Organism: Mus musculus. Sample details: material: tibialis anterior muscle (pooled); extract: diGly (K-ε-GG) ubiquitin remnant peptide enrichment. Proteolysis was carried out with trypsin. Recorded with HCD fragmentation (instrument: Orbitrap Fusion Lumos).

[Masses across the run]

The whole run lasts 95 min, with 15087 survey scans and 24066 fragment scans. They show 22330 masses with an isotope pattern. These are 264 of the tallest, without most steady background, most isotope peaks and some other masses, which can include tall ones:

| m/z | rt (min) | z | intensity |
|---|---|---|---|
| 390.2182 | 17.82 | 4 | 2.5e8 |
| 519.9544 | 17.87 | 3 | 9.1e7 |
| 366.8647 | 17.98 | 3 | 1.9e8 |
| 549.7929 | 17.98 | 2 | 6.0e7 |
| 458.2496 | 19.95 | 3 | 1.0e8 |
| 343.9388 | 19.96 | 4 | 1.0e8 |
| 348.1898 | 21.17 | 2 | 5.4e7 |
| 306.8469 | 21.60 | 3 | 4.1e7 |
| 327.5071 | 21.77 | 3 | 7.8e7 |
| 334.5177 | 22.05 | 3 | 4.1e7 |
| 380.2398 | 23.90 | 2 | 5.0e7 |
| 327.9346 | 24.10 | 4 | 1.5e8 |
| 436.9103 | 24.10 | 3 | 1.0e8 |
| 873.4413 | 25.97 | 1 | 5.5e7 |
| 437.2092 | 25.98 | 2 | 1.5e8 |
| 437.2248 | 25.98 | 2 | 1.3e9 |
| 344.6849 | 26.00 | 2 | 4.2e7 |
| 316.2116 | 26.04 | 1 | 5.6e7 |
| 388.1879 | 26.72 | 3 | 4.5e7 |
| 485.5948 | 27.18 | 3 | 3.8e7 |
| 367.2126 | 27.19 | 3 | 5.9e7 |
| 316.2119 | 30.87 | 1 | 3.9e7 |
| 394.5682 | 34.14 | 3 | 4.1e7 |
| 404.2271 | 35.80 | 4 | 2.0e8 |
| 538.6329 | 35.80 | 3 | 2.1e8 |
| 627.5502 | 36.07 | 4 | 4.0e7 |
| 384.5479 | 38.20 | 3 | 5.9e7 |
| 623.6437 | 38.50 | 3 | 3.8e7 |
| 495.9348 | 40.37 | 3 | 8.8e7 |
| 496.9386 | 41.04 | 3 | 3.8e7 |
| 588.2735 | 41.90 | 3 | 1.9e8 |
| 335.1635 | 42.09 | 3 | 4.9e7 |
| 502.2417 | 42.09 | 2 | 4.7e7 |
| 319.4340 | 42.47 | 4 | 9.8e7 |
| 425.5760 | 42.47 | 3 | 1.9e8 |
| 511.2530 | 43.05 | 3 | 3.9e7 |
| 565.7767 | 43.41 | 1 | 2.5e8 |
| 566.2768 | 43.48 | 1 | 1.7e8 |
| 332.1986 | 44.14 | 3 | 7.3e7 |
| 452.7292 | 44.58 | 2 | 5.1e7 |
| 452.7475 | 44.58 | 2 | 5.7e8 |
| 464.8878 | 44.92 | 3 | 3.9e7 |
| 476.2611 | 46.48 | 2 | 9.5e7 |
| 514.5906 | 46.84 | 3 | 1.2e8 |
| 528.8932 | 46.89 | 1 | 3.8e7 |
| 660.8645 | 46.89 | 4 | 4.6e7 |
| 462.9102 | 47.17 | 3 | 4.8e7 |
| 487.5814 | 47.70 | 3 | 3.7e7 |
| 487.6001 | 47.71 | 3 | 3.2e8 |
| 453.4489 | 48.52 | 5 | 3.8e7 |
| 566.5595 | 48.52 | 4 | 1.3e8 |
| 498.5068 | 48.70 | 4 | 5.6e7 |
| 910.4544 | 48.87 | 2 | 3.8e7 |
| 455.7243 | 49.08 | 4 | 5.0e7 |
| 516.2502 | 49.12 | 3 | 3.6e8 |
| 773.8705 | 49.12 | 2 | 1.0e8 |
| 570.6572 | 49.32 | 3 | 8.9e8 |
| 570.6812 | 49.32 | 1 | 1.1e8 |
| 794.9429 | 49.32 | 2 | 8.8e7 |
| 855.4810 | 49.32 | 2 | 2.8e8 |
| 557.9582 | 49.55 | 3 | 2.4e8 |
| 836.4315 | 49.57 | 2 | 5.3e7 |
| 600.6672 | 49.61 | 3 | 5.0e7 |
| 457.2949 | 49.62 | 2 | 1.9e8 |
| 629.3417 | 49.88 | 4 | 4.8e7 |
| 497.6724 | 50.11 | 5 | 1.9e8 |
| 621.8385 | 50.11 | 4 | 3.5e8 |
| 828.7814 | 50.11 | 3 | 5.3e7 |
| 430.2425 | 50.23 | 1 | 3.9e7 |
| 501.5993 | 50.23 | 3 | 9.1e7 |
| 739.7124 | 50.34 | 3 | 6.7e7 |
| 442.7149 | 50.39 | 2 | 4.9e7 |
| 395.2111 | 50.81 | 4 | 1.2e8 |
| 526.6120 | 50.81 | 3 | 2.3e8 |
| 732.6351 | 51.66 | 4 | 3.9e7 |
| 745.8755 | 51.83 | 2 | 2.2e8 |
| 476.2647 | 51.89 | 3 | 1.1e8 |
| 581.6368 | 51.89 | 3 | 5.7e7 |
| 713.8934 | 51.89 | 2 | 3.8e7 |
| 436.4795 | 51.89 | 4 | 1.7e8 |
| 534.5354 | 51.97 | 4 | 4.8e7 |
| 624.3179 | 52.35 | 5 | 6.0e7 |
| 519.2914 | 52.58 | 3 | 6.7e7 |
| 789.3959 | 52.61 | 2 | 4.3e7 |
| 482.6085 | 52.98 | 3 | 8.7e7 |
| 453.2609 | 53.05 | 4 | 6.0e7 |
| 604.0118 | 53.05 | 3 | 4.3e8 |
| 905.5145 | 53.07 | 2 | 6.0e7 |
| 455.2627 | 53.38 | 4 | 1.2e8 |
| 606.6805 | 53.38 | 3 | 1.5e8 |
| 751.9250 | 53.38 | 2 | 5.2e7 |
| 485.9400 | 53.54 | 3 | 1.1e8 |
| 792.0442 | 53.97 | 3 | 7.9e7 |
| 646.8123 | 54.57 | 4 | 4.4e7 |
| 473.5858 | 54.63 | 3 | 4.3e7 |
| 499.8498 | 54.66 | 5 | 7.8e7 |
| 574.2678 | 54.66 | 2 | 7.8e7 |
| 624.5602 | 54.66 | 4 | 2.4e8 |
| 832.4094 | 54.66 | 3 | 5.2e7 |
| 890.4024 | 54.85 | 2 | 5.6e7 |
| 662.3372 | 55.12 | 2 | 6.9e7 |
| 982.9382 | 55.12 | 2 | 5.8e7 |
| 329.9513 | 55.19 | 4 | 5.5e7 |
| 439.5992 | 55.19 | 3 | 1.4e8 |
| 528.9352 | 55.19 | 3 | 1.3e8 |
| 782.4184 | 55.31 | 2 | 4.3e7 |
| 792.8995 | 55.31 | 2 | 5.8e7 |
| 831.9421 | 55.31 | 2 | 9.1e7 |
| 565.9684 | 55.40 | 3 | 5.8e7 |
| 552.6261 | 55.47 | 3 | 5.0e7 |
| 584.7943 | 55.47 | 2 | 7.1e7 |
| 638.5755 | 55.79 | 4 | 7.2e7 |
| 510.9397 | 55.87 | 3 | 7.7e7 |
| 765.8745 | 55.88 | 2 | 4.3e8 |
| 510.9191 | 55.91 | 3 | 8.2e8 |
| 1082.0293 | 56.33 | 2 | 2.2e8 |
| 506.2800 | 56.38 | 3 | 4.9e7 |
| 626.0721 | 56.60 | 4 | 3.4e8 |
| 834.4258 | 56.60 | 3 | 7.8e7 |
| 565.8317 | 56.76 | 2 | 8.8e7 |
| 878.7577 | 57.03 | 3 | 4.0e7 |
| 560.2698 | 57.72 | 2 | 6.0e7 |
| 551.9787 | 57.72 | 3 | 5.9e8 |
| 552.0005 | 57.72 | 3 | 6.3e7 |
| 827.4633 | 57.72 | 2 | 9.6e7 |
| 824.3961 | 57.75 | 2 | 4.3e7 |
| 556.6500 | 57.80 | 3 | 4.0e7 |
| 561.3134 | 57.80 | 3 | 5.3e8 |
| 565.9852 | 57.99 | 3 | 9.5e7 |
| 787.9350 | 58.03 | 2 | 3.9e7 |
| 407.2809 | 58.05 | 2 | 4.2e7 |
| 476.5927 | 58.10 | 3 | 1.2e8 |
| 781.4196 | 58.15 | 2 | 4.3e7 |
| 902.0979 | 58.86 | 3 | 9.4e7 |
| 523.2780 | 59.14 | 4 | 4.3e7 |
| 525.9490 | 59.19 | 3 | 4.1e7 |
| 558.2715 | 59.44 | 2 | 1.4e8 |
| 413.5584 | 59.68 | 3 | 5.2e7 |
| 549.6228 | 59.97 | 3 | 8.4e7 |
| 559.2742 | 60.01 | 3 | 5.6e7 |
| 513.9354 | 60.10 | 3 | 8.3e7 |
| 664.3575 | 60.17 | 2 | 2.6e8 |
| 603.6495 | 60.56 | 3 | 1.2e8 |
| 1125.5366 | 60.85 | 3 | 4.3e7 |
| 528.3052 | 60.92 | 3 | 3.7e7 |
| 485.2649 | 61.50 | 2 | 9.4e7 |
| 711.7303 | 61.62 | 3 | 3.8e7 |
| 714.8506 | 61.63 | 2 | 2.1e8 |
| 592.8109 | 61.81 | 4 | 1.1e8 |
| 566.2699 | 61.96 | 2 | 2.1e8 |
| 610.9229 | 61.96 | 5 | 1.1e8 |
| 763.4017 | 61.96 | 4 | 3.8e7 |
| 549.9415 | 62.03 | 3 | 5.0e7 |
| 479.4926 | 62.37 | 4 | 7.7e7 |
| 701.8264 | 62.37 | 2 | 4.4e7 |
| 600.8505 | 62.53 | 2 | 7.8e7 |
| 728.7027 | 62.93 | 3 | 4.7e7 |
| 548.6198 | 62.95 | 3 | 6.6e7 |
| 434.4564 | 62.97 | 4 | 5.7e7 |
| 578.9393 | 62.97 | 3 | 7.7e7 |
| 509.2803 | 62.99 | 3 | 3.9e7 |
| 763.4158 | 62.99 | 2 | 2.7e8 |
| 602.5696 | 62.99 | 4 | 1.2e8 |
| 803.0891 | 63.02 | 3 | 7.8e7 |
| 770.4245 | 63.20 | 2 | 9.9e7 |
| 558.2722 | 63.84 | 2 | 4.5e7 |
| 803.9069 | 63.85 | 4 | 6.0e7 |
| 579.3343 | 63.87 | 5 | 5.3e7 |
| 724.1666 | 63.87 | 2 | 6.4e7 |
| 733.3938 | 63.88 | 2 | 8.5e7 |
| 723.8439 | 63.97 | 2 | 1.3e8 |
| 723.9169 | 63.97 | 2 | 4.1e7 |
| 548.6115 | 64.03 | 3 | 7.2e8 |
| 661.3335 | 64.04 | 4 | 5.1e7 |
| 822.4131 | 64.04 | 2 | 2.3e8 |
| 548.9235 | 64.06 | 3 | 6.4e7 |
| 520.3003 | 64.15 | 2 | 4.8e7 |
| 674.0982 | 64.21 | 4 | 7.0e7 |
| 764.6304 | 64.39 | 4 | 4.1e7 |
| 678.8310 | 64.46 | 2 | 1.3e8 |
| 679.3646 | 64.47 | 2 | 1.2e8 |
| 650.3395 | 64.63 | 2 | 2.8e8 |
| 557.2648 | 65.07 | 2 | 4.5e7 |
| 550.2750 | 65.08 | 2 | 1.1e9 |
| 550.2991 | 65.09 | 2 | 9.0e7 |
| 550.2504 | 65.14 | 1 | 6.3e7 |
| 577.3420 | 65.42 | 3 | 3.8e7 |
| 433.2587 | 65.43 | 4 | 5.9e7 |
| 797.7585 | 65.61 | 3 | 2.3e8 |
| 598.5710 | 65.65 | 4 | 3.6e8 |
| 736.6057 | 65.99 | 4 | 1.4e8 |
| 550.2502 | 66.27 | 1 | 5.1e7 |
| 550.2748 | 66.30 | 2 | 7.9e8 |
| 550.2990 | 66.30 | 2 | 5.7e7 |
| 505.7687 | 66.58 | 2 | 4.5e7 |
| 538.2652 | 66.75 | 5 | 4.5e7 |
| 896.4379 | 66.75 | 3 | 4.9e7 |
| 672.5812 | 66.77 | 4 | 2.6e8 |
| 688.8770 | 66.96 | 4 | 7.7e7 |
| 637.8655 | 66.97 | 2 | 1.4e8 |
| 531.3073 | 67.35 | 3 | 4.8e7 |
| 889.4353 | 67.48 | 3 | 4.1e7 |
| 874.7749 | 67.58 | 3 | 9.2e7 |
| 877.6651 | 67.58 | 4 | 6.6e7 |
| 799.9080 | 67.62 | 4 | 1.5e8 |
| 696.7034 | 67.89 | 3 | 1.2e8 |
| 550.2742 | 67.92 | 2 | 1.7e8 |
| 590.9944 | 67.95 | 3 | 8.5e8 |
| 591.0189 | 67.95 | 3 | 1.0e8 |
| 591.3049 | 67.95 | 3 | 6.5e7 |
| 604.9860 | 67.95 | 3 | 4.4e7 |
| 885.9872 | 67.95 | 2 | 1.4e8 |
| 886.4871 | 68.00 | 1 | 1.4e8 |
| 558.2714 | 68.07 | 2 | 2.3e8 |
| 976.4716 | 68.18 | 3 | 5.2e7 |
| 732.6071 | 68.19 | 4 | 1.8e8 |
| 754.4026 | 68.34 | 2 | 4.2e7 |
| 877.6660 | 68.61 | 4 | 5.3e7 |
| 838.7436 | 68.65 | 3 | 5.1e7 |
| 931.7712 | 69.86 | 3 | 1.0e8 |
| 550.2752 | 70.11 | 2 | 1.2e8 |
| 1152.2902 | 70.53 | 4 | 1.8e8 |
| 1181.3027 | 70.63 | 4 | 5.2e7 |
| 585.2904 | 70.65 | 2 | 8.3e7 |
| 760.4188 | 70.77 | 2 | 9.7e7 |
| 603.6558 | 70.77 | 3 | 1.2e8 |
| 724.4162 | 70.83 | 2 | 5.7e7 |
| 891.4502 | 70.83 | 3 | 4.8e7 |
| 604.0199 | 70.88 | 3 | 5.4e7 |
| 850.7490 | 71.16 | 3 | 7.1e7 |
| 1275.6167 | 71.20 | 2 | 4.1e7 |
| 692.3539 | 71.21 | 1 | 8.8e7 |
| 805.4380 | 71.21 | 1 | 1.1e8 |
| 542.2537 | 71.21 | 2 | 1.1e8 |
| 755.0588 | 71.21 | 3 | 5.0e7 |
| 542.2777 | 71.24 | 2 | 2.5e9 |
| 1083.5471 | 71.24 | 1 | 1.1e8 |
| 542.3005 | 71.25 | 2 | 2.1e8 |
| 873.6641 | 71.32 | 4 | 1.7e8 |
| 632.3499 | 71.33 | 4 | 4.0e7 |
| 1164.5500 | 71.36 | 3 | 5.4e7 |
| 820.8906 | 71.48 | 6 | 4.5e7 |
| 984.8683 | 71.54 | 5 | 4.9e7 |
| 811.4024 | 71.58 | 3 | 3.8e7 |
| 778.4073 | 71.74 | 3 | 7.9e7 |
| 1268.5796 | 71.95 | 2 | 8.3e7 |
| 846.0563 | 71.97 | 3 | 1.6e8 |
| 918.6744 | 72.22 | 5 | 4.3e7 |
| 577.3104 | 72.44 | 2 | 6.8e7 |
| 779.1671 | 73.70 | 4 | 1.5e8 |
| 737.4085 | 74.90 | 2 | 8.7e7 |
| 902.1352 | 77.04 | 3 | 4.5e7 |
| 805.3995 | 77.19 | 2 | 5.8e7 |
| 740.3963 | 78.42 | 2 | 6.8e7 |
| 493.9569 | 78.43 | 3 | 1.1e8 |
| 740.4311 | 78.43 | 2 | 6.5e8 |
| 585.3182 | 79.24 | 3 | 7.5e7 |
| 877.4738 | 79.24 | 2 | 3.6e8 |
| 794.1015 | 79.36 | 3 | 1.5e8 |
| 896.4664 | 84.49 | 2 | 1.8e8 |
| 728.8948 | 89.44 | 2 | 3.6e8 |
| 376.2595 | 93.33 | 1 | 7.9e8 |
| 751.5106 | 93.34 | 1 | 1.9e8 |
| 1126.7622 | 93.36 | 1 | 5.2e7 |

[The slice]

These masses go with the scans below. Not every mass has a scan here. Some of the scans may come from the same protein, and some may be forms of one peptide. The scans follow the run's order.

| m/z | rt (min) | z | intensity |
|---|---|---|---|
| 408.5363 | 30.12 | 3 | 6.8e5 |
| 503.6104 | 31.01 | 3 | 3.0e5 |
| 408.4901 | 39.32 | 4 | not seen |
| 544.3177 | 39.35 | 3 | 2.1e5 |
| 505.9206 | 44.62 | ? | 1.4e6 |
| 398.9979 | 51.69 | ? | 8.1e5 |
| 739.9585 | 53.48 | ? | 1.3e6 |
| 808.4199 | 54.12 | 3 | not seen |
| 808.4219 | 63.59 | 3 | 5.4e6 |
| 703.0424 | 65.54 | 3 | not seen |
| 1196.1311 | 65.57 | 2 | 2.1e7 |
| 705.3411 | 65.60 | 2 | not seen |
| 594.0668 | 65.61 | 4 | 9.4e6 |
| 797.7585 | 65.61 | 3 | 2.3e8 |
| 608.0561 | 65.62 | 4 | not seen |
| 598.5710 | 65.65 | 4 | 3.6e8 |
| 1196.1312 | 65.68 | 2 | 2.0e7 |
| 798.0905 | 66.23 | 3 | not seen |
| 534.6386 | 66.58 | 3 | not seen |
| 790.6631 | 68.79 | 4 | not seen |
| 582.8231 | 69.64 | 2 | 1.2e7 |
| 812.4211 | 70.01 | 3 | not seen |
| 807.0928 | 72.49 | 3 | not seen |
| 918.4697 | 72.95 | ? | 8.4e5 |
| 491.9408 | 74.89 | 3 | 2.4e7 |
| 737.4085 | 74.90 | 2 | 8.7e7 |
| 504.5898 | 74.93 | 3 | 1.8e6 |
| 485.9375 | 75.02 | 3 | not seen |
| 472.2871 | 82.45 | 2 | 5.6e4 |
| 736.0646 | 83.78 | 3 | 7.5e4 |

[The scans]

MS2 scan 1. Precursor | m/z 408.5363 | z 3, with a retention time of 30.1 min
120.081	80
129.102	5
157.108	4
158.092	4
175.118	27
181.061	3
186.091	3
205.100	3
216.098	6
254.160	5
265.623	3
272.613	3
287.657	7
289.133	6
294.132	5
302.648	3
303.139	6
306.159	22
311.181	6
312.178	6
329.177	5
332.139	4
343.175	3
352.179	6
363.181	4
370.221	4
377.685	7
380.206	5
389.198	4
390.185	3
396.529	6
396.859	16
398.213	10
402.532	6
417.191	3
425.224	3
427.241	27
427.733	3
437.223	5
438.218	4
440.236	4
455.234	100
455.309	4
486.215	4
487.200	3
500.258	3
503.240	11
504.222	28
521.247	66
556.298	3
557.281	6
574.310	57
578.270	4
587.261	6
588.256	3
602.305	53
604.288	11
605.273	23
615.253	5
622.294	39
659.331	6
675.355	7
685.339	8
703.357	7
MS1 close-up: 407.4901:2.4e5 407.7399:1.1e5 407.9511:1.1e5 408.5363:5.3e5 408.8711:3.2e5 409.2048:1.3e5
Top hit: RPGSGFTNTMR (confidence 99%)
Labelled peaks: immonium F = 120.081; y1-H2O = 157.108; y1-NH3 = 158.092; y1 = 175.118; internal TN = 216.098; b2 = 254.160; y2-NH3 = 289.133; y5-H2O++ = 302.648; y5-NH3++ = 303.139; y2 = 306.159; b3 = 311.181; b7-H2O++ = 343.175; b7++ = 352.179; a4 = 370.221; b4-H2O = 380.206; y3-H2O = 389.198; b4 = 398.213; p-H2O+++ = 402.532; a5 = 427.241; b5-H2O = 437.223; b5 = 455.234; y4-H2O = 503.240; y4-NH3 = 504.222; y4 = 521.247; a6 = 574.310; b6 = 602.305; y5-H2O = 604.288; y5-NH3 = 605.273; y5 = 622.294; b7-H2O = 685.339

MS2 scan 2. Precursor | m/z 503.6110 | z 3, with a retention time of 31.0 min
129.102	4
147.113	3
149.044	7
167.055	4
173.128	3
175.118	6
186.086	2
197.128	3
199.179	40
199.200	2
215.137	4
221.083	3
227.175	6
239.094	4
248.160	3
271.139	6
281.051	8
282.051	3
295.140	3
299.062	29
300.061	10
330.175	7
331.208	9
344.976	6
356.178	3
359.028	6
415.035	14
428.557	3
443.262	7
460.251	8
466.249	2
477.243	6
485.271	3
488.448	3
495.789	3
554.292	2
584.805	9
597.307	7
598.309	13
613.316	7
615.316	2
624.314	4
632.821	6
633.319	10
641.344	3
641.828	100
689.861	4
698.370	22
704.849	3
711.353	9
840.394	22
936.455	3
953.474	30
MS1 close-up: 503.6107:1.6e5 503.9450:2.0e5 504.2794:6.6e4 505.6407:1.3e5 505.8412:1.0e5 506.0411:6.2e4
Top hit: IISK[+114.0429]IENHEGVR (confidence 99%)
Labelled peaks: y1 = 175.118; a2 = 199.179; b2 = 227.175; internal SK[+114.0429] = 330.175; y3 = 331.208; y6++ = 356.178; internal ISK[+114.0429] = 443.262; y4 = 460.251; y8++ = 477.243; internal K[+114.0429]IE = 485.271; y5 = 597.307; y9++ = 598.309; y10-H2O++ = 632.821; y10-NH3++ = 633.319; y10++ = 641.828; y11-NH3++ = 689.861; y11++ = 698.370; y6 = 711.353; y7 = 840.394; y8-NH3 = 936.455; y8 = 953.474

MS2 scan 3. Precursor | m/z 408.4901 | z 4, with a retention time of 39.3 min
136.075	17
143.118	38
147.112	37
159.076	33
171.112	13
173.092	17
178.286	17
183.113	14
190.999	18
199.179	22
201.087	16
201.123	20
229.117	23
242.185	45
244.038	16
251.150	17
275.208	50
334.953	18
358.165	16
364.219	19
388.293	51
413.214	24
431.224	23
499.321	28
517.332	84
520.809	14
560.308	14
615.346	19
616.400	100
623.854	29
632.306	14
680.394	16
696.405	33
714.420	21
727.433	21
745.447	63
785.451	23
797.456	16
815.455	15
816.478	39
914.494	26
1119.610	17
Top hit: TGLIKGSGTAEVELKK (confidence 99%)
Labelled peaks: internal GL-CO = 143.118; y1 = 147.112; b2 = 159.076; internal GL = 171.112; internal TA = 173.092; internal AE = 201.087; internal EV-CO = 201.123; internal EV = 229.117; internal IK = 242.185; y2 = 275.208; y6-H2O++ = 364.219; y3 = 388.293; y4-H2O = 499.321; y4 = 517.332; y12-NH3++ = 615.346; y5 = 616.400; y12++ = 623.854; y13++ = 680.394; b8-H2O = 696.405; b8 = 714.420; y6-H2O = 727.433; y6 = 745.447; b9-H2O = 797.456; b9 = 815.455; y7 = 816.478

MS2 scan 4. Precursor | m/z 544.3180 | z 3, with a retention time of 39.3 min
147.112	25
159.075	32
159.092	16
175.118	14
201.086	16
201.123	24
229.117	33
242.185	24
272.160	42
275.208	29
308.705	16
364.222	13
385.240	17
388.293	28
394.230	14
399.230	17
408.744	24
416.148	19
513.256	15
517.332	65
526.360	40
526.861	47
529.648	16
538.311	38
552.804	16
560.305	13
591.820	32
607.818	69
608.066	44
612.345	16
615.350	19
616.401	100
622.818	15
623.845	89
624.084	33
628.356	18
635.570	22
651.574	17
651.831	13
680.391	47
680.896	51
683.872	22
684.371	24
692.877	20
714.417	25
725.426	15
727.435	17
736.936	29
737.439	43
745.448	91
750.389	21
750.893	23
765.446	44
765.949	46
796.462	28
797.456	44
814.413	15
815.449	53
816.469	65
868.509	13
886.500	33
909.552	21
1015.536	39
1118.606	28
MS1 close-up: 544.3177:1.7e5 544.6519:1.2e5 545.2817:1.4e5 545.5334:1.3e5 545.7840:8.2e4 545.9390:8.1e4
Same neutral mass as scan 3, in a different charge state and at about the same time. The peaks in common include that scan's y2, y3, y4, y5, y6, y7, y12++ and y13++.
Top hit: TGLIKGSGTAEVELKK (confidence 99%)
Labelled peaks: y1 = 147.112; b2 = 159.075; internal AE = 201.086; internal EV-CO = 201.123; internal EV = 229.117; internal IK = 242.185; b3 = 272.160; y2 = 275.208; y5++ = 308.705; y6-H2O++ = 364.222; b4 = 385.240; y3 = 388.293; b9-H2O++ = 399.230; y7++ = 408.744; y4 = 517.332; p-H2O+++ = 538.311; y12-NH3++ = 615.350; y5 = 616.401; y12++ = 623.845; y13++ = 680.391; y13++ 13C = 680.896; b8 = 714.417; y6-H2O = 727.435; y14++ = 736.936; y14++ 13C = 737.439; y6 = 745.448; y15++ = 765.446; y15++ 13C = 765.949; b9-H2O = 797.456; b9 = 815.449; y7 = 816.469; b10 = 886.500; b11 = 1015.536; y11 = 1118.606

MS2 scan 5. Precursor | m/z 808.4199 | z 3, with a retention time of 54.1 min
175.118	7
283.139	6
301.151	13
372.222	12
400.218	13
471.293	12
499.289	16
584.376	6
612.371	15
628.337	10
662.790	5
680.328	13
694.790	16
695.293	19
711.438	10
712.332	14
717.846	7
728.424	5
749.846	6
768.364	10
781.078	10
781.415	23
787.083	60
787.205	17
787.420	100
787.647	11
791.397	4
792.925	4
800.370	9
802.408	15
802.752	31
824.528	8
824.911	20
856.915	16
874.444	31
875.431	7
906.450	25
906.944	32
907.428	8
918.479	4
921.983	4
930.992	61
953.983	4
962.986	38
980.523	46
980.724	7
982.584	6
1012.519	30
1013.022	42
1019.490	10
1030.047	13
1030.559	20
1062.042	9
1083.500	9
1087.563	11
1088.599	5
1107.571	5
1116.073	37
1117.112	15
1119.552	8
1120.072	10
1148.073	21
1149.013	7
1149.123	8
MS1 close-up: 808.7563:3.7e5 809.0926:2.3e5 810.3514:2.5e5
Top hit: KGDVVIVLTGWRP[+15.9949]GSGFTNTM[+15.9949]R (confidence 30%) or KGDVVIVLTGW[+15.9949]RP[+15.9949]GSGFTNTMR (confidence 30%) or KGDVVIVLTGW[+15.9949]RPGSGFTNTM[+15.9949]R (confidence 10%)
The site of the modification is ambiguous.
Labelled peaks, assuming the first: y1 = 175.118; b3-H2O = 283.139; b3 = 301.151; a4 = 372.222; b4 = 400.218; a5 = 471.293; b5 = 499.289; a6 = 584.376; b6 = 612.371; b7 = 711.438; y12-H2O++ = 712.332; y13-CH4SO++ = 717.846; y13++ = 749.846; y14-CH4SO++ = 768.364; p-CH4SO+++ = 787.083; p-CH4SO+++ 13C = 787.420; y14++ = 800.370; p-H2O+++ = 802.408; p-NH3+++ = 802.752; b8 = 824.528; y15-CH4SO++ = 824.911; y15++ = 856.915; y16-CH4SO++ = 874.444; y16++ = 906.450; y16++ 13C = 906.944; y17-CH4SO++ = 930.992; y17-H2O++ = 953.983; y17++ = 962.986; y18-CH4SO++ = 980.523; b10 = 982.584; y18++ = 1012.519; y18++ 13C = 1013.022; y19++ = 1062.042; y20-CH4SO++ = 1087.563; b21-H2O++ = 1116.073; y20++ = 1119.552; y21++ = 1148.073

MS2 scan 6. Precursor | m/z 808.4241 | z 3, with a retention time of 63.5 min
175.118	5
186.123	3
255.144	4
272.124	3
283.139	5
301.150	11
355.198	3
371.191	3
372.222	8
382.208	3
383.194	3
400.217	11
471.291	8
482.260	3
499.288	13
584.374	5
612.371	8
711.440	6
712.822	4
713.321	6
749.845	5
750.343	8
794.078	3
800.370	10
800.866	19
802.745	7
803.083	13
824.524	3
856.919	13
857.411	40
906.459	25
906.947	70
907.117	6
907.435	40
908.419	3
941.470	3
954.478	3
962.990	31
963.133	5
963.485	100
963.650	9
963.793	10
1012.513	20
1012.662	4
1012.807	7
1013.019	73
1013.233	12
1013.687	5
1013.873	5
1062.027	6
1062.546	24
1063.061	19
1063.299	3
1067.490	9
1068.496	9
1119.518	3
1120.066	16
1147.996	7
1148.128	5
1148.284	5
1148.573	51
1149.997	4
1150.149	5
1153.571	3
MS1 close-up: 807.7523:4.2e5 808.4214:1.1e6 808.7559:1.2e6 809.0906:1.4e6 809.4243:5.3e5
Top hit: KGDVVIVLTGW[+31.9898]RPGSGFTNTMR (confidence 35%)
Labelled peaks: y1 = 175.118; b2 = 186.123; internal GDV = 272.124; b3-H2O = 283.139; b3 = 301.150; internal GDVV = 371.191; a4 = 372.222; b4-H2O = 382.208; b4-NH3 = 383.194; b4 = 400.217; a5 = 471.291; b5-NH3 = 482.260; b5 = 499.288; a6 = 584.374; b6 = 612.371; b7 = 711.440; y12-NH3++ = 712.822; y12-NH3++ 13C = 713.321; y13++ = 749.845; y13++ 13C = 750.343; y14++ = 800.370; p-NH3+++ = 802.745; p-NH3+++ 13C = 803.083; b8 = 824.524; y15++ = 856.919; y17-NH3++ = 954.478; y17++ = 962.990; y18++ = 1012.513; y10 = 1067.490; y10 13C = 1068.496

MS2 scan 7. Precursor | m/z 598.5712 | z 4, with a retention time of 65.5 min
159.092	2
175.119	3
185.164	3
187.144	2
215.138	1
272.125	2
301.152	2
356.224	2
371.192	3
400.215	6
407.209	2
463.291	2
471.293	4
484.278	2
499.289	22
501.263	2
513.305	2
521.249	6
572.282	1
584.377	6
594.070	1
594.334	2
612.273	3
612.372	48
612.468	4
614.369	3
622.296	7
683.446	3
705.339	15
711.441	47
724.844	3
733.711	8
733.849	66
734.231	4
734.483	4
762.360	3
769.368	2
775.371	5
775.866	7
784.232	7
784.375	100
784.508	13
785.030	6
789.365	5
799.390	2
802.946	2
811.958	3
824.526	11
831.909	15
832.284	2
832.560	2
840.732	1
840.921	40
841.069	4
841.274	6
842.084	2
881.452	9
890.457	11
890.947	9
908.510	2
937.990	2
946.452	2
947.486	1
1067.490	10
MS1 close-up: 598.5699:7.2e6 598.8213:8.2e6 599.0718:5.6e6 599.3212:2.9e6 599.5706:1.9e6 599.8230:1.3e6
Relative to scan 1, this peptide measures about 1167.67 Da heavier. The peaks in common include scan 1's y1, y4 and y5.
Top hit: KGDVVIVLTGWRPGSGFTNTMR (confidence 99%)
Labelled peaks: immonium W = 159.092; y1 = 175.119; internal LT-CO = 187.144; internal LT = 215.138; internal GDV = 272.125; b3 = 301.152; b7++ = 356.224; internal GDVV = 371.192; b4 = 400.215; y3 = 407.209; b9++ = 463.291; a5 = 471.293; b5 = 499.289; y4 = 521.249; a6 = 584.377; p-H2O++++ = 594.070; b6 = 612.372; y5 = 622.296; a7 = 683.446; y12++ = 705.339; b7 = 711.441; y13-H2O++ = 724.844; y13++ = 733.849; y6 = 769.368; y14-H2O++ = 775.371; y14-NH3++ = 775.866; y14++ = 784.375; b16-H2O++ = 802.946; b16++ = 811.958; b8 = 824.526; y15-H2O++ = 831.909; y15++ = 840.921; y16-H2O++ = 881.452; y16++ = 890.457; y17-H2O++ = 937.990; y10 = 1067.490

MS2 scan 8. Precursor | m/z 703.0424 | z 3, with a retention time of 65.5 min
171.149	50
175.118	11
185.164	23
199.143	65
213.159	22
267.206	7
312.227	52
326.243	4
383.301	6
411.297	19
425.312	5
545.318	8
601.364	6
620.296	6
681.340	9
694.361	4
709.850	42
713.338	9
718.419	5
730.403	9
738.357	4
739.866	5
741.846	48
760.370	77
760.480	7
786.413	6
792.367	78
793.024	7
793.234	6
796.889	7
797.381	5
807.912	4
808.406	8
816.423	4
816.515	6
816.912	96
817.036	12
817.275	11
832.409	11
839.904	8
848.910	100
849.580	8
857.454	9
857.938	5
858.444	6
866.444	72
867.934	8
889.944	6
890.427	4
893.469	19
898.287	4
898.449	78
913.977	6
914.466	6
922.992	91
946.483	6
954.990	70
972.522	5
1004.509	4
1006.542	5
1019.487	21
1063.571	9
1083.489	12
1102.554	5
Top hit: VVIVLTGWRP[+15.9949]GSGFTNTMR (confidence 65%) or VVIVLTGWRPGSGFTNTM[+15.9949]R (confidence 35%)
The site of the modification is ambiguous.
Labelled peaks, assuming the first: a2 = 171.149; y1 = 175.118; internal VI-CO = 185.164; b2 = 199.143; internal VI = 213.159; b3 = 312.227; internal IVL = 326.243; a4 = 383.301; b4 = 411.297; internal VIVL = 425.312; y11++ = 620.296; y12++ = 713.338; y13++ = 741.846; y14++ = 792.367; y15-H2O++ = 839.904; y15++ = 848.910; y16-NH3++ = 889.944; y16++ = 898.449; y17-NH3++ = 946.483; y17++ = 954.990; y18++ = 1004.509; y10 = 1083.489

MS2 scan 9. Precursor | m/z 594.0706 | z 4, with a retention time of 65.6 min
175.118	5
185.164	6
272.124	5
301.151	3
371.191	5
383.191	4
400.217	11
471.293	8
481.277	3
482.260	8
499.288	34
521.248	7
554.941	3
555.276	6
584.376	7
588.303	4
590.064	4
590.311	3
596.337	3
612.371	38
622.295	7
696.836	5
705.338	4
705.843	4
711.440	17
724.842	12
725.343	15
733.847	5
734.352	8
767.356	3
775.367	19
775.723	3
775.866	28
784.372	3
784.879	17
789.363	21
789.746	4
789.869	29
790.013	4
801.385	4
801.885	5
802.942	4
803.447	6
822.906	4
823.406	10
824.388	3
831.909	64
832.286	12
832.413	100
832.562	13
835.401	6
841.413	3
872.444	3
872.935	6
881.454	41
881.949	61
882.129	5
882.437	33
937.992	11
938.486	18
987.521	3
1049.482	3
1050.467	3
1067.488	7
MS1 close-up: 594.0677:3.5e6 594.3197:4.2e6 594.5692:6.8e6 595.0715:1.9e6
Relative to scan 7, this peptide measures about 18.00 Da lighter. Shared peaks include scan 7's b6, b7, y1, y4, y5, y10, y12++ and y13++. Shifted by that mass, divided by the ion's charge: scan 7's b16++ to 802.942, y14++ to 775.367, y15++ to 831.909, y16++ to 881.454.
Top hit: KGDVVIVLT[-18.0106]GWRPGSGFTNTMR (confidence 85%)
Labelled peaks: y1 = 175.118; internal GDV = 272.124; b3 = 301.151; internal GDVV = 371.191; b4-NH3 = 383.191; b4 = 400.217; a5 = 471.293; b5-H2O = 481.277; b5-NH3 = 482.260; b5 = 499.288; y4 = 521.248; y15+++ = 554.941; y15+++ 13C = 555.276; a6 = 584.376; b6 = 612.371; y5 = 622.295; y12++ = 705.338; y12++ 13C = 705.843; b7 = 711.440; y13-H2O++ = 724.842; y13-NH3++ = 725.343; y13++ = 733.847; y13++ 13C = 734.352; y14++ = 775.367; y14++ 13C = 775.866; b16++ = 802.942; b16++ 13C = 803.447; y15-H2O++ = 822.906; y15-NH3++ = 823.406; y15++ = 831.909; y15++ 13C = 832.413; y16-H2O++ = 872.444; y16-NH3++ = 872.935; y16++ = 881.454; y16++ 13C = 881.949; y17++ = 937.992; y17++ 13C = 938.486; y18++ = 987.521; y10-H2O = 1049.482; y10-NH3 = 1050.467; y10 = 1067.488

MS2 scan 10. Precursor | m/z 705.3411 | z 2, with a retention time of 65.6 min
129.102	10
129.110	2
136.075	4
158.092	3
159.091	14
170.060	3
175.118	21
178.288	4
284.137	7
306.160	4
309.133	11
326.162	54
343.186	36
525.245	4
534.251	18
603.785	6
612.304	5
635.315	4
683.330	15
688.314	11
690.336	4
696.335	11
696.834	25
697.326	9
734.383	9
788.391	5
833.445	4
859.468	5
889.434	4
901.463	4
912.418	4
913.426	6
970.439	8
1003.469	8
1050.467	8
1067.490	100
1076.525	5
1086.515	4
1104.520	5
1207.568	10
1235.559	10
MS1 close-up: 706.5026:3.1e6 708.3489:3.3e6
Relative to scan 1, this peptide measures about 186.08 Da heavier. Shared peaks include that scan's y1 and y2. Shifted by that mass: scan 1's b6 to 788.391 (b7 here).
Top hit: WRPGSGFTNTMR (confidence 99%)
Labelled peaks: y1-NH3 = 158.092; immonium W = 159.091; y1 = 175.118; y2 = 306.160; b2-NH3 = 326.162; b2 = 343.186; y10-H2O++ = 525.245; y10++ = 534.251; y11-NH3++ = 603.785; y11++ = 612.304; p-H2O++ = 696.335; p-NH3++ = 696.834; b7 = 788.391; b8 = 889.434; y8 = 913.426; y9 = 970.439; b9 = 1003.469; y10-NH3 = 1050.467; y10 = 1067.490; a10 = 1076.525; b10-H2O = 1086.515; b10 = 1104.520; a11 = 1207.568; b11 = 1235.559

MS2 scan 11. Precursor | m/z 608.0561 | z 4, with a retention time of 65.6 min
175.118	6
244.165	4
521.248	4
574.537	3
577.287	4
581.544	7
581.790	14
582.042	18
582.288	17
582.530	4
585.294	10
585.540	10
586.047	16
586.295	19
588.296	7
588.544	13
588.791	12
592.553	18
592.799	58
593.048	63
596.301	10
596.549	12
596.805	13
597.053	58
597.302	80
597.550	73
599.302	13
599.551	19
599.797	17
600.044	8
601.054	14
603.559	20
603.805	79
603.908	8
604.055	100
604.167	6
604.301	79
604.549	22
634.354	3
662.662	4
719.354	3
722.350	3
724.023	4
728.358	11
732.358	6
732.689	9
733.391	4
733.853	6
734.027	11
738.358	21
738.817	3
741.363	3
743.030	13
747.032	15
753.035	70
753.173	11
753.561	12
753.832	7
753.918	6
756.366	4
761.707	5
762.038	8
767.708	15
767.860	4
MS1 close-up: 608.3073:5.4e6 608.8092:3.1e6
Top hit: not identified

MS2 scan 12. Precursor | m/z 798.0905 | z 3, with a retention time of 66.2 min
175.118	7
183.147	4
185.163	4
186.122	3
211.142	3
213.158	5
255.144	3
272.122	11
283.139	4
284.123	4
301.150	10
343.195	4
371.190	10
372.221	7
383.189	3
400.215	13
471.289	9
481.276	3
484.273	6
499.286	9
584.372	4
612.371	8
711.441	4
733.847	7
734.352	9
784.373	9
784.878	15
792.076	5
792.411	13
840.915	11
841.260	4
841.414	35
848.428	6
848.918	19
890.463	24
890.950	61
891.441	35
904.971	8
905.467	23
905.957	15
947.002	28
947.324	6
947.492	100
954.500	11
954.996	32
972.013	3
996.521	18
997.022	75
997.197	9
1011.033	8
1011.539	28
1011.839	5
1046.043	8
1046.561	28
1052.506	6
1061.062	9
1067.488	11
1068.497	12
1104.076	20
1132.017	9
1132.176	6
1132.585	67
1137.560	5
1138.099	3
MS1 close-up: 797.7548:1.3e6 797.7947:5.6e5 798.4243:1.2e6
Compared with scan 7, this peptide measures about 0.99 Da heavier. Shared peaks include scan 7's b3, b4, b5, b6, b7 and y1. Shifted by that mass, divided by the ion's charge: scan 7's y10 to 1068.497, y13++ to 734.352, y14++ to 784.878, y15++ to 841.414, y16++ to 890.950.
Top hit: KGDVVIVLTGWRPGSGFTN[+0.9840]TMR (confidence 75%)
Labelled peaks: y1 = 175.118; b2 = 186.122; b3-H2O = 283.139; b3-NH3 = 284.123; b3 = 301.150; b4-NH3 = 383.189; b4 = 400.215; b5-H2O = 481.276; b5 = 499.286; b6 = 612.371; b7 = 711.441; y13++ = 734.352; y14++ = 784.878; p-H2O+++ = 792.076; p-NH3+++ = 792.411; y15++ = 841.414; y16++ = 890.950; y17++ = 947.492; y18++ = 997.022; y19++ = 1046.561; y10 = 1068.497; y20++ = 1104.076; y21++ = 1132.585

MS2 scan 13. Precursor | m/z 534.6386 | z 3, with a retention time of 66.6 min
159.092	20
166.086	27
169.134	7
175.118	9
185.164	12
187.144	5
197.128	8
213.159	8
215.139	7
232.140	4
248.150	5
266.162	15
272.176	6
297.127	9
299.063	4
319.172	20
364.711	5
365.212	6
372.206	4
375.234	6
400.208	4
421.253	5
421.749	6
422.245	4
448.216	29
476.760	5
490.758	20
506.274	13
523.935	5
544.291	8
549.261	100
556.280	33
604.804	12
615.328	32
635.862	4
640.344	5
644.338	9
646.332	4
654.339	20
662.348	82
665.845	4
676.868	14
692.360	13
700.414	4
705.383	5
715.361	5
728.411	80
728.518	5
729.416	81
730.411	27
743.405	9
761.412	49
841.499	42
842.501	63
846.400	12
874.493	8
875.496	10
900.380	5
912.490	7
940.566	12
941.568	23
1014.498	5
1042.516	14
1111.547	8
Top hit: KC[+57.0215]LAAALIVLTESGR (confidence 99%)
Labelled peaks: y1 = 175.118; internal IV-CO = 185.164; internal LT-CO = 187.144; internal LT-H2O = 197.128; internal IV = 213.159; internal LT = 215.139; y2 = 232.140; y3 = 319.172; b7++ = 364.711; y7-H2O++ = 372.206; b8++ = 421.253; y4 = 448.216; b5 = 544.291; y5 = 549.261; b6 = 615.328; y6-H2O = 644.338; y6 = 662.348; a7 = 700.414; b14-H2O++ = 705.383; b7 = 728.411; y7-H2O = 743.405; y7 = 761.412; b8 = 841.499; y8 = 874.493; b9 = 940.566

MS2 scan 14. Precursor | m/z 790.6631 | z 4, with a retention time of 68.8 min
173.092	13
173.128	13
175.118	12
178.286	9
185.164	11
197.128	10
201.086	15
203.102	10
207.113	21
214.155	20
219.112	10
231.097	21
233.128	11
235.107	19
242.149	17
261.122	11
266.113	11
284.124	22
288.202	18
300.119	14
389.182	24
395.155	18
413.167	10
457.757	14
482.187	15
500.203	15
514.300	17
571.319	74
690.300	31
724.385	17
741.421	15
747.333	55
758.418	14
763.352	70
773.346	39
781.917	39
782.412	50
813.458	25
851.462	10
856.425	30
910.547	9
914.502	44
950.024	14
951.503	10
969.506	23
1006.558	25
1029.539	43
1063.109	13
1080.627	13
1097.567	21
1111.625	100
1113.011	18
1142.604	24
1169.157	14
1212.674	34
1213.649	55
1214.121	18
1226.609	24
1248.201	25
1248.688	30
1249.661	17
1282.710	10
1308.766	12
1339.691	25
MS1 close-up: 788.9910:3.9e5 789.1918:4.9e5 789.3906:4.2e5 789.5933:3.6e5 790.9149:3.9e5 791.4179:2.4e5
Top hit: EATESFASDPILYRPVAVALDTK[+114.0429]GPEIR (confidence 99%)
Labelled peaks: a2 = 173.092; y1 = 175.118; internal PV = 197.128; b2 = 201.086; internal TE-CO = 203.102; internal SF-CO = 207.113; internal FA = 219.112; internal TE = 231.097; internal SF = 235.107; b3-H2O = 284.124; y2 = 288.202; internal SDP = 300.119; b4-H2O = 413.167; y7++ = 457.757; b5-H2O = 500.203; y4 = 514.300; y5 = 571.319; y19+++ = 741.421; y14-NH3++ = 781.917; y14-NH3++ 13C = 782.412; y6 = 813.458; y7 = 914.502; y16++ = 950.024; y17++ = 1006.558; y8 = 1029.539; y18++ = 1063.109; y19++ = 1111.625; y9 = 1142.604; y20++ = 1169.157; y21++ = 1212.674; y10 = 1213.649; y22++ = 1248.201
Probably co-isolated: QIIEQLSSGFFSPK, 2+, precursor 790.92. Ions: b2 = 242.149; y9 = 969.506; y10 = 1097.567; y11 = 1226.609; y12 = 1339.691

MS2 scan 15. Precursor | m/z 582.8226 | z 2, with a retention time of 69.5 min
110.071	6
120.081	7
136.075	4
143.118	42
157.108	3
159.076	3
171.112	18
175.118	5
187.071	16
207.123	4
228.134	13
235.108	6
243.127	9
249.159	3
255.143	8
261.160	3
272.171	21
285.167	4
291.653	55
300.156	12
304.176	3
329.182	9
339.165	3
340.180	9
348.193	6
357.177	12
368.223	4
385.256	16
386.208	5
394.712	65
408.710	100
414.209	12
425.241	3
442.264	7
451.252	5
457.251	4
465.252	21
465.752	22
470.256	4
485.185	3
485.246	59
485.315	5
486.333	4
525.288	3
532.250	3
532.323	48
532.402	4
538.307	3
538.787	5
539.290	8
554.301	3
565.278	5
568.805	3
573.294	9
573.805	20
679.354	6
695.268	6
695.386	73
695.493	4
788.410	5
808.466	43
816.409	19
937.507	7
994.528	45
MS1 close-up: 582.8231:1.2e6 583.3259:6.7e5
Top hit: GLGELYFLPR (confidence 99%)
Labelled peaks: immonium F = 120.081; immonium Y = 136.075; a2 = 143.118; y1-H2O = 157.108; internal GE-CO = 159.076; b2 = 171.112; y1 = 175.118; internal GE = 187.071; b3 = 228.134; y2-NH3 = 255.143; internal FL = 261.160; y2 = 272.171; internal LGE = 300.156; a4 = 329.182; b4-H2O = 339.165; y5++ = 348.193; b4 = 357.177; y3-NH3 = 368.223; y3 = 385.256; a5 = 442.264; b5 = 470.256; y4 = 532.323; y5 = 695.386; y6 = 808.466; y7 = 937.507; y8 = 994.528

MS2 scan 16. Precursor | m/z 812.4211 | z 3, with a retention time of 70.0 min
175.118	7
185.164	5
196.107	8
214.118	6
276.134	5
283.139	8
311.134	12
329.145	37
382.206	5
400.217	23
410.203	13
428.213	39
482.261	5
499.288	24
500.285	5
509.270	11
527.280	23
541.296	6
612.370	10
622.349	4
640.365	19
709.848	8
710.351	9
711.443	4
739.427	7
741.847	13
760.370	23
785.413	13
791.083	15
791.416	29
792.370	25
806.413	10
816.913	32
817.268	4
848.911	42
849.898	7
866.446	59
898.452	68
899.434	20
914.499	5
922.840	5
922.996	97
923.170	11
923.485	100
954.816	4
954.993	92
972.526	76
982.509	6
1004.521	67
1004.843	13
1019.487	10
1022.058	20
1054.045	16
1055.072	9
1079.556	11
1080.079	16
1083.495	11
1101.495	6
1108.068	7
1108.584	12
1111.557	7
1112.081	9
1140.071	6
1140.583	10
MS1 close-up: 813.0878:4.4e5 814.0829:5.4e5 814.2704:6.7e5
Top hit: K[+27.9949]GDVVIVLTGWRPGSGFTNTM[+15.9949]R (confidence 45%) or [+27.9949]-KGDVVIVLTGWRP[+15.9949]GSGFTNTMR (confidence 30%) or [+27.9949]-KGDVVIVLTGWRPGSGFTNTM[+15.9949]R (confidence 15%)
The site of the modification is ambiguous.
Labelled peaks, assuming the first: y1 = 175.118; b2-H2O = 196.107; b2 = 214.118; b3-H2O = 311.134; b3 = 329.145; a4 = 400.217; b4-H2O = 410.203; b4 = 428.213; a5 = 499.288; b5-H2O = 509.270; b5 = 527.280; a6 = 612.370; b6-H2O = 622.349; b6 = 640.365; y13-CH4SO++ = 709.848; y13-CH4SO++ 13C = 710.351; b7 = 739.427; y13++ = 741.847; y14-CH4SO++ = 760.370; p-CH4SO+++ = 791.083; p-CH4SO+++ 13C = 791.416; y14++ = 792.370; p-H2O+++ = 806.413; y15-CH4SO++ = 816.913; y15++ = 848.911; y16-CH4SO++ = 866.446; y16++ = 898.452; y17++ = 954.993; y18-CH4SO++ = 972.526; y18++ = 1004.521; y10-CH4SO = 1019.487; y19-CH4SO++ = 1022.058; y19++ = 1054.045; y10 = 1083.495; y20++ = 1111.557; y21++ = 1140.071; y21++ 13C = 1140.583

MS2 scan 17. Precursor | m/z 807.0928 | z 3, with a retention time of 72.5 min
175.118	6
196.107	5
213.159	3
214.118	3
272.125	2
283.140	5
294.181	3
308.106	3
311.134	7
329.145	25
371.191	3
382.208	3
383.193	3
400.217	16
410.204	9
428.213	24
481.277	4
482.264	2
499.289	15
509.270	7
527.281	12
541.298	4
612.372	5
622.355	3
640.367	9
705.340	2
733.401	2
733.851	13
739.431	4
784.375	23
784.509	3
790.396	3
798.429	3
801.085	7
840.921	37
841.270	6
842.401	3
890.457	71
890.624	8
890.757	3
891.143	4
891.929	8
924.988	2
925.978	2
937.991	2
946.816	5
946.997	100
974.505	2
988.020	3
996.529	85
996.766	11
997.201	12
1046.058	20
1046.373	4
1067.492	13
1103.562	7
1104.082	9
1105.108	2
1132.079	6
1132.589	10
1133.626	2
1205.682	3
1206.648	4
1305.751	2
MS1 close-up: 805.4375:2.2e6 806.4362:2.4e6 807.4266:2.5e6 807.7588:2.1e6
Relative to scan 7, this peptide measures about 28.00 Da heavier. Recurring here: that scan's y1, y10, y12++, y13++, y14++, y15++ and y16++. Shifted by that mass: scan 7's b3 to 329.145, b4 to 428.213, b5 to 527.281, b6 to 640.367, b7 to 739.431.
Top hit: K[+27.9949]GDVVIVLTGWRPGSGFTNTMR (confidence 85%)
Labelled peaks: y1 = 175.118; b2-H2O = 196.107; internal VI = 213.159; b2 = 214.118; internal GDV = 272.125; b3-H2O = 311.134; b3 = 329.145; internal GDVV = 371.191; a4 = 400.217; b4-H2O = 410.204; b4 = 428.213; a5 = 499.289; b5-H2O = 509.270; b5 = 527.281; a6 = 612.372; b6-H2O = 622.355; b6 = 640.367; y12++ = 705.340; y13++ = 733.851; b7 = 739.431; y14++ = 784.375; p-H2O+++ = 801.085; y15++ = 840.921; y16++ = 890.457; y17-H2O++ = 937.991; y17++ = 946.997; y18-NH3++ = 988.020; y18++ = 996.529; y19++ = 1046.058; y10 = 1067.492; y20++ = 1103.562; y21++ = 1132.079; y21++ 13C = 1132.589

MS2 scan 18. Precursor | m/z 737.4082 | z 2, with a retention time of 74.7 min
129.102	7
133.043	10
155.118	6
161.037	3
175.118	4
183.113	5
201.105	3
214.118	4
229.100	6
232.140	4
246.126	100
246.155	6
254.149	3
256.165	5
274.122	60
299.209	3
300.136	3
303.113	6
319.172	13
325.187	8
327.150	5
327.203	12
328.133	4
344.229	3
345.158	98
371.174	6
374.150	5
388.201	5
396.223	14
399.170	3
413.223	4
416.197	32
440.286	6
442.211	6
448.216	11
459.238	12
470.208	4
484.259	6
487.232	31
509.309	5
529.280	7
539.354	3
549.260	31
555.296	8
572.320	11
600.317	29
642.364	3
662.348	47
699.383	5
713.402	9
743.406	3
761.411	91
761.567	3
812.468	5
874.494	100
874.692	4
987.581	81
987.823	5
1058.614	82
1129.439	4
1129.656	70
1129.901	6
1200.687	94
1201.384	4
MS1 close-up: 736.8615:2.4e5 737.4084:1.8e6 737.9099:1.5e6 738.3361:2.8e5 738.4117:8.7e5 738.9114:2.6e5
Relative to scan 13, the neutral mass is about 128.09 Da lighter. Recurring here: that scan's y1, y2, y3, y4, y5, y6, y7 and y8. Shifted by that mass: scan 13's b5 to 416.197 (b4 here), b6 to 487.232 (b5 here), b7 to 600.317 (b6 here), b8 to 713.402 (b7 here), b9 to 812.468 (b8 here).
Top hit: C[+57.0215]LAAALIVLTESGR (confidence 99%)
Labelled peaks: a1 = 133.043; y1 = 175.118; internal AAA = 214.118; y2 = 232.140; a2 = 246.126; internal LAA = 256.165; b2 = 274.122; y3 = 319.172; b3-H2O = 327.150; internal LAAA = 327.203; b3 = 345.158; a4 = 388.201; b4 = 416.197; y4 = 448.216; a5 = 459.238; b5 = 487.232; y5 = 549.260; a6 = 572.320; b6 = 600.317; y6 = 662.348; b7 = 713.402; y7-H2O = 743.406; y7 = 761.411; b8 = 812.468; y8 = 874.494; y9 = 987.581; y10 = 1058.614; y11 = 1129.656; y12 = 1200.687

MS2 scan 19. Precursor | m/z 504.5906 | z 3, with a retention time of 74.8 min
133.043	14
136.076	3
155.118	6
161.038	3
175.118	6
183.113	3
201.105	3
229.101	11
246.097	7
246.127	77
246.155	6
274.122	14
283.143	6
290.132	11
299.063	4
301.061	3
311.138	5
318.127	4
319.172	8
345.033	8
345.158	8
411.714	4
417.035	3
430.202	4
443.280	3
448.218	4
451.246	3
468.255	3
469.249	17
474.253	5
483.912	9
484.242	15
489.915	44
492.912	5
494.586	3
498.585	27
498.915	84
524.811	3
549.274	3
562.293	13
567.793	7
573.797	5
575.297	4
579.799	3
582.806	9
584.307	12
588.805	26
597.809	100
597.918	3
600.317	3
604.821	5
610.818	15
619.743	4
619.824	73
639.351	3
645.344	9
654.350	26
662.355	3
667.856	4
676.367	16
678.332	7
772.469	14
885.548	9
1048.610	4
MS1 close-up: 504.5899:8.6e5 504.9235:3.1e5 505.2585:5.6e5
Top hit: no confident match

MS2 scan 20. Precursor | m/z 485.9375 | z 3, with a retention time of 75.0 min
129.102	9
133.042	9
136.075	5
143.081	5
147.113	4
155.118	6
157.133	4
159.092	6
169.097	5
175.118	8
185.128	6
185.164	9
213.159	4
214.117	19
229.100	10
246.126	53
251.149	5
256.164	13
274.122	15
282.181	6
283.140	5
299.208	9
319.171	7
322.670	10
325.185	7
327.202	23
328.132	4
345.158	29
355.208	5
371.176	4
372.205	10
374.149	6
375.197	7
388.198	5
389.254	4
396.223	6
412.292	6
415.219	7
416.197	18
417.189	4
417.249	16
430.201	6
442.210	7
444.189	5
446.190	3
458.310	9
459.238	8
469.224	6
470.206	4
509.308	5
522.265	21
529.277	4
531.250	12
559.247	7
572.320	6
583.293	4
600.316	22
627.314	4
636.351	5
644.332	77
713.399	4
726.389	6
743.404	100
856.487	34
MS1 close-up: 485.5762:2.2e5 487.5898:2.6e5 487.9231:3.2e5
Top hit: C[+57.0215]LAAALIVLTE[-18.0106]SGR (confidence 45%) or C[+57.0215]LAAALIVLT[-18.0106]ESGR (confidence 40%) or C[+57.0215]LAAALIVLTES[-18.0106]GR (confidence 5%)
The site of the modification is ambiguous.
Labelled peaks, assuming the first: a1 = 133.042; internal AA = 143.081; internal LA-CO = 157.133; y1 = 175.118; internal LA = 185.128; internal IV-CO = 185.164; internal IV = 213.159; internal AAA = 214.117; a2 = 246.126; internal LAA = 256.164; b2 = 274.122; y3 = 319.171; y6++ = 322.670; internal LAAA = 327.202; b3 = 345.158; y7++ = 372.205; a4 = 388.198; b4 = 416.197; y4 = 430.201; b5-H2O = 469.224; y5 = 531.250; a6 = 572.320; b6 = 600.316; y6-NH3 = 627.314; y6 = 644.332; b7 = 713.399; y7 = 743.404; y8 = 856.487

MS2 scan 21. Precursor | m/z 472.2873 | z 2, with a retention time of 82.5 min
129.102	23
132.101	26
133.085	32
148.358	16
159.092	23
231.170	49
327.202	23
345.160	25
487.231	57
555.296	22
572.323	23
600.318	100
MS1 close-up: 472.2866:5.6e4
Against scan 18, the neutral mass is about 530.24 Da lighter. Recurring here: that scan's b3, b5 and b6. Shifted by that mass: scan 18's y6 to 132.101 (y1 here), y7 to 231.170 (y2 here).
Top hit: C[+57.0215]LAAALIVL (confidence 99%)
Labelled peaks: y1 = 132.101; y2 = 231.170; internal LAAA = 327.202; b3 = 345.160; b5 = 487.231; a6 = 572.323; b6 = 600.318

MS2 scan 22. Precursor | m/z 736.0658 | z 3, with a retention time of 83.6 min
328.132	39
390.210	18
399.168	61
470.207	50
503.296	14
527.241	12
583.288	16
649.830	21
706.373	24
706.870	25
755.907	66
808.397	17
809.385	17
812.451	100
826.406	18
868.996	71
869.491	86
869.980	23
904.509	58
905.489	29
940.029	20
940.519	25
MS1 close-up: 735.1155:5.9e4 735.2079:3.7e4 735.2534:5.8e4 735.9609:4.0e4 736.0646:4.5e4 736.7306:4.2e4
Top hit: C[+39.9949]LAAALIVLTESGRSAHQVAR (confidence 40%)
Labelled peaks: b3 = 328.132; b4 = 399.168; b5 = 470.207; b6 = 583.288; y12++ = 649.830; y13++ = 706.373; y13++ 13C = 706.870; y14++ = 755.907; y15++ = 812.451; y16++ = 868.996; y16++ 13C = 869.491; y17++ = 904.509; y18++ = 940.029

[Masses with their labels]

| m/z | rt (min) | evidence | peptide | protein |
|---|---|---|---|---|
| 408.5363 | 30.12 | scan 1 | RPGSGFTNTMR | Pkm |
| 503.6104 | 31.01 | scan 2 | IISK[+114.0429]IENHEGVR | Pkm |
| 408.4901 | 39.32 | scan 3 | TGLIKGSGTAEVELKK | Pkm |
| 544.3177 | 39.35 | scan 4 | TGLIKGSGTAEVELKK | Pkm |
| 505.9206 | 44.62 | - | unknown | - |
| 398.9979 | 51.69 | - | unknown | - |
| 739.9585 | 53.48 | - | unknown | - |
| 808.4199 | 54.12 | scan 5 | KGDVVIVLTGWRP[+15.9949]GSGFTNTM[+15.9949]R (only a guess) | Pkm, if the peptide is right |
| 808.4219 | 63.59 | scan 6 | KGDVVIVLTGW[+31.9898]RPGSGFTNTMR (only a guess) | Pkm, if the peptide is right |
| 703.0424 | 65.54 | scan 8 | VVIVLTGWRP[+15.9949]GSGFTNTMR (site uncertain) | Pkm |
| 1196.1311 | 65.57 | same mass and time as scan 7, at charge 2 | KGDVVIVLTGWRPGSGFTNTMR | Pkm |
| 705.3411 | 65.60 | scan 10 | WRPGSGFTNTMR | Pkm |
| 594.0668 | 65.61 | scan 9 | KGDVVIVLT[-18.0106]GWRPGSGFTNTMR | Pkm |
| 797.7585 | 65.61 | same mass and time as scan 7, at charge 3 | KGDVVIVLTGWRPGSGFTNTMR | Pkm |
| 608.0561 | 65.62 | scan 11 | unknown | - |
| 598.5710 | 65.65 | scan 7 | KGDVVIVLTGWRPGSGFTNTMR | Pkm |
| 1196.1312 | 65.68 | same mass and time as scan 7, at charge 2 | KGDVVIVLTGWRPGSGFTNTMR | Pkm |
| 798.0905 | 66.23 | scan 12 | KGDVVIVLTGWRPGSGFTN[+0.9840]TMR (uncertain) | Pkm, if the peptide is right |
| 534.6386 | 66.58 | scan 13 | KC[+57.0215]LAAALIVLTESGR | a variant or close relative of Pkm |
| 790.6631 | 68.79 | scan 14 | EATESFASDPILYRPVAVALDTK[+114.0429]GPEIR | Pkm |
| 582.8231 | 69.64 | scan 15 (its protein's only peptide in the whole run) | GLGELYFLPR | Mars2 (rests on one peptide) |
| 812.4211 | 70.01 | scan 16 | K[+27.9949]GDVVIVLTGWRPGSGFTNTM[+15.9949]R (site uncertain) | Pkm |
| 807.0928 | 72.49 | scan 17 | K[+27.9949]GDVVIVLTGWRPGSGFTNTMR | Pkm |
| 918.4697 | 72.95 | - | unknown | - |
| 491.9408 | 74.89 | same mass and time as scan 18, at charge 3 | C[+57.0215]LAAALIVLTESGR | a variant or close relative of Pkm |
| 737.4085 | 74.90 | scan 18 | C[+57.0215]LAAALIVLTESGR | a variant or close relative of Pkm |
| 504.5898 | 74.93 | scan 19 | unknown | - |
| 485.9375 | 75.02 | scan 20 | C[+57.0215]LAAALIVLTE[-18.0106]SGR (site uncertain) | a variant or close relative of Pkm |
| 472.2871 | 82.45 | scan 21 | C[+57.0215]LAAALIVL | a variant or close relative of Pkm |
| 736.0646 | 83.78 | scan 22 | C[+39.9949]LAAALIVLTESGRSAHQVAR (only a guess) | a variant or close relative of Pkm, if the peptide is right |

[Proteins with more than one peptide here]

- Scans 1, 2, 3, 4, 7, 8, 9, 10, 13, 14, 16, 17, 18, 20 and 21: 10 peptides of Pyruvate kinase PKM (Pkm, P52480) or of its close relatives. Scans 5, 6, 12 and 22 may belong here too.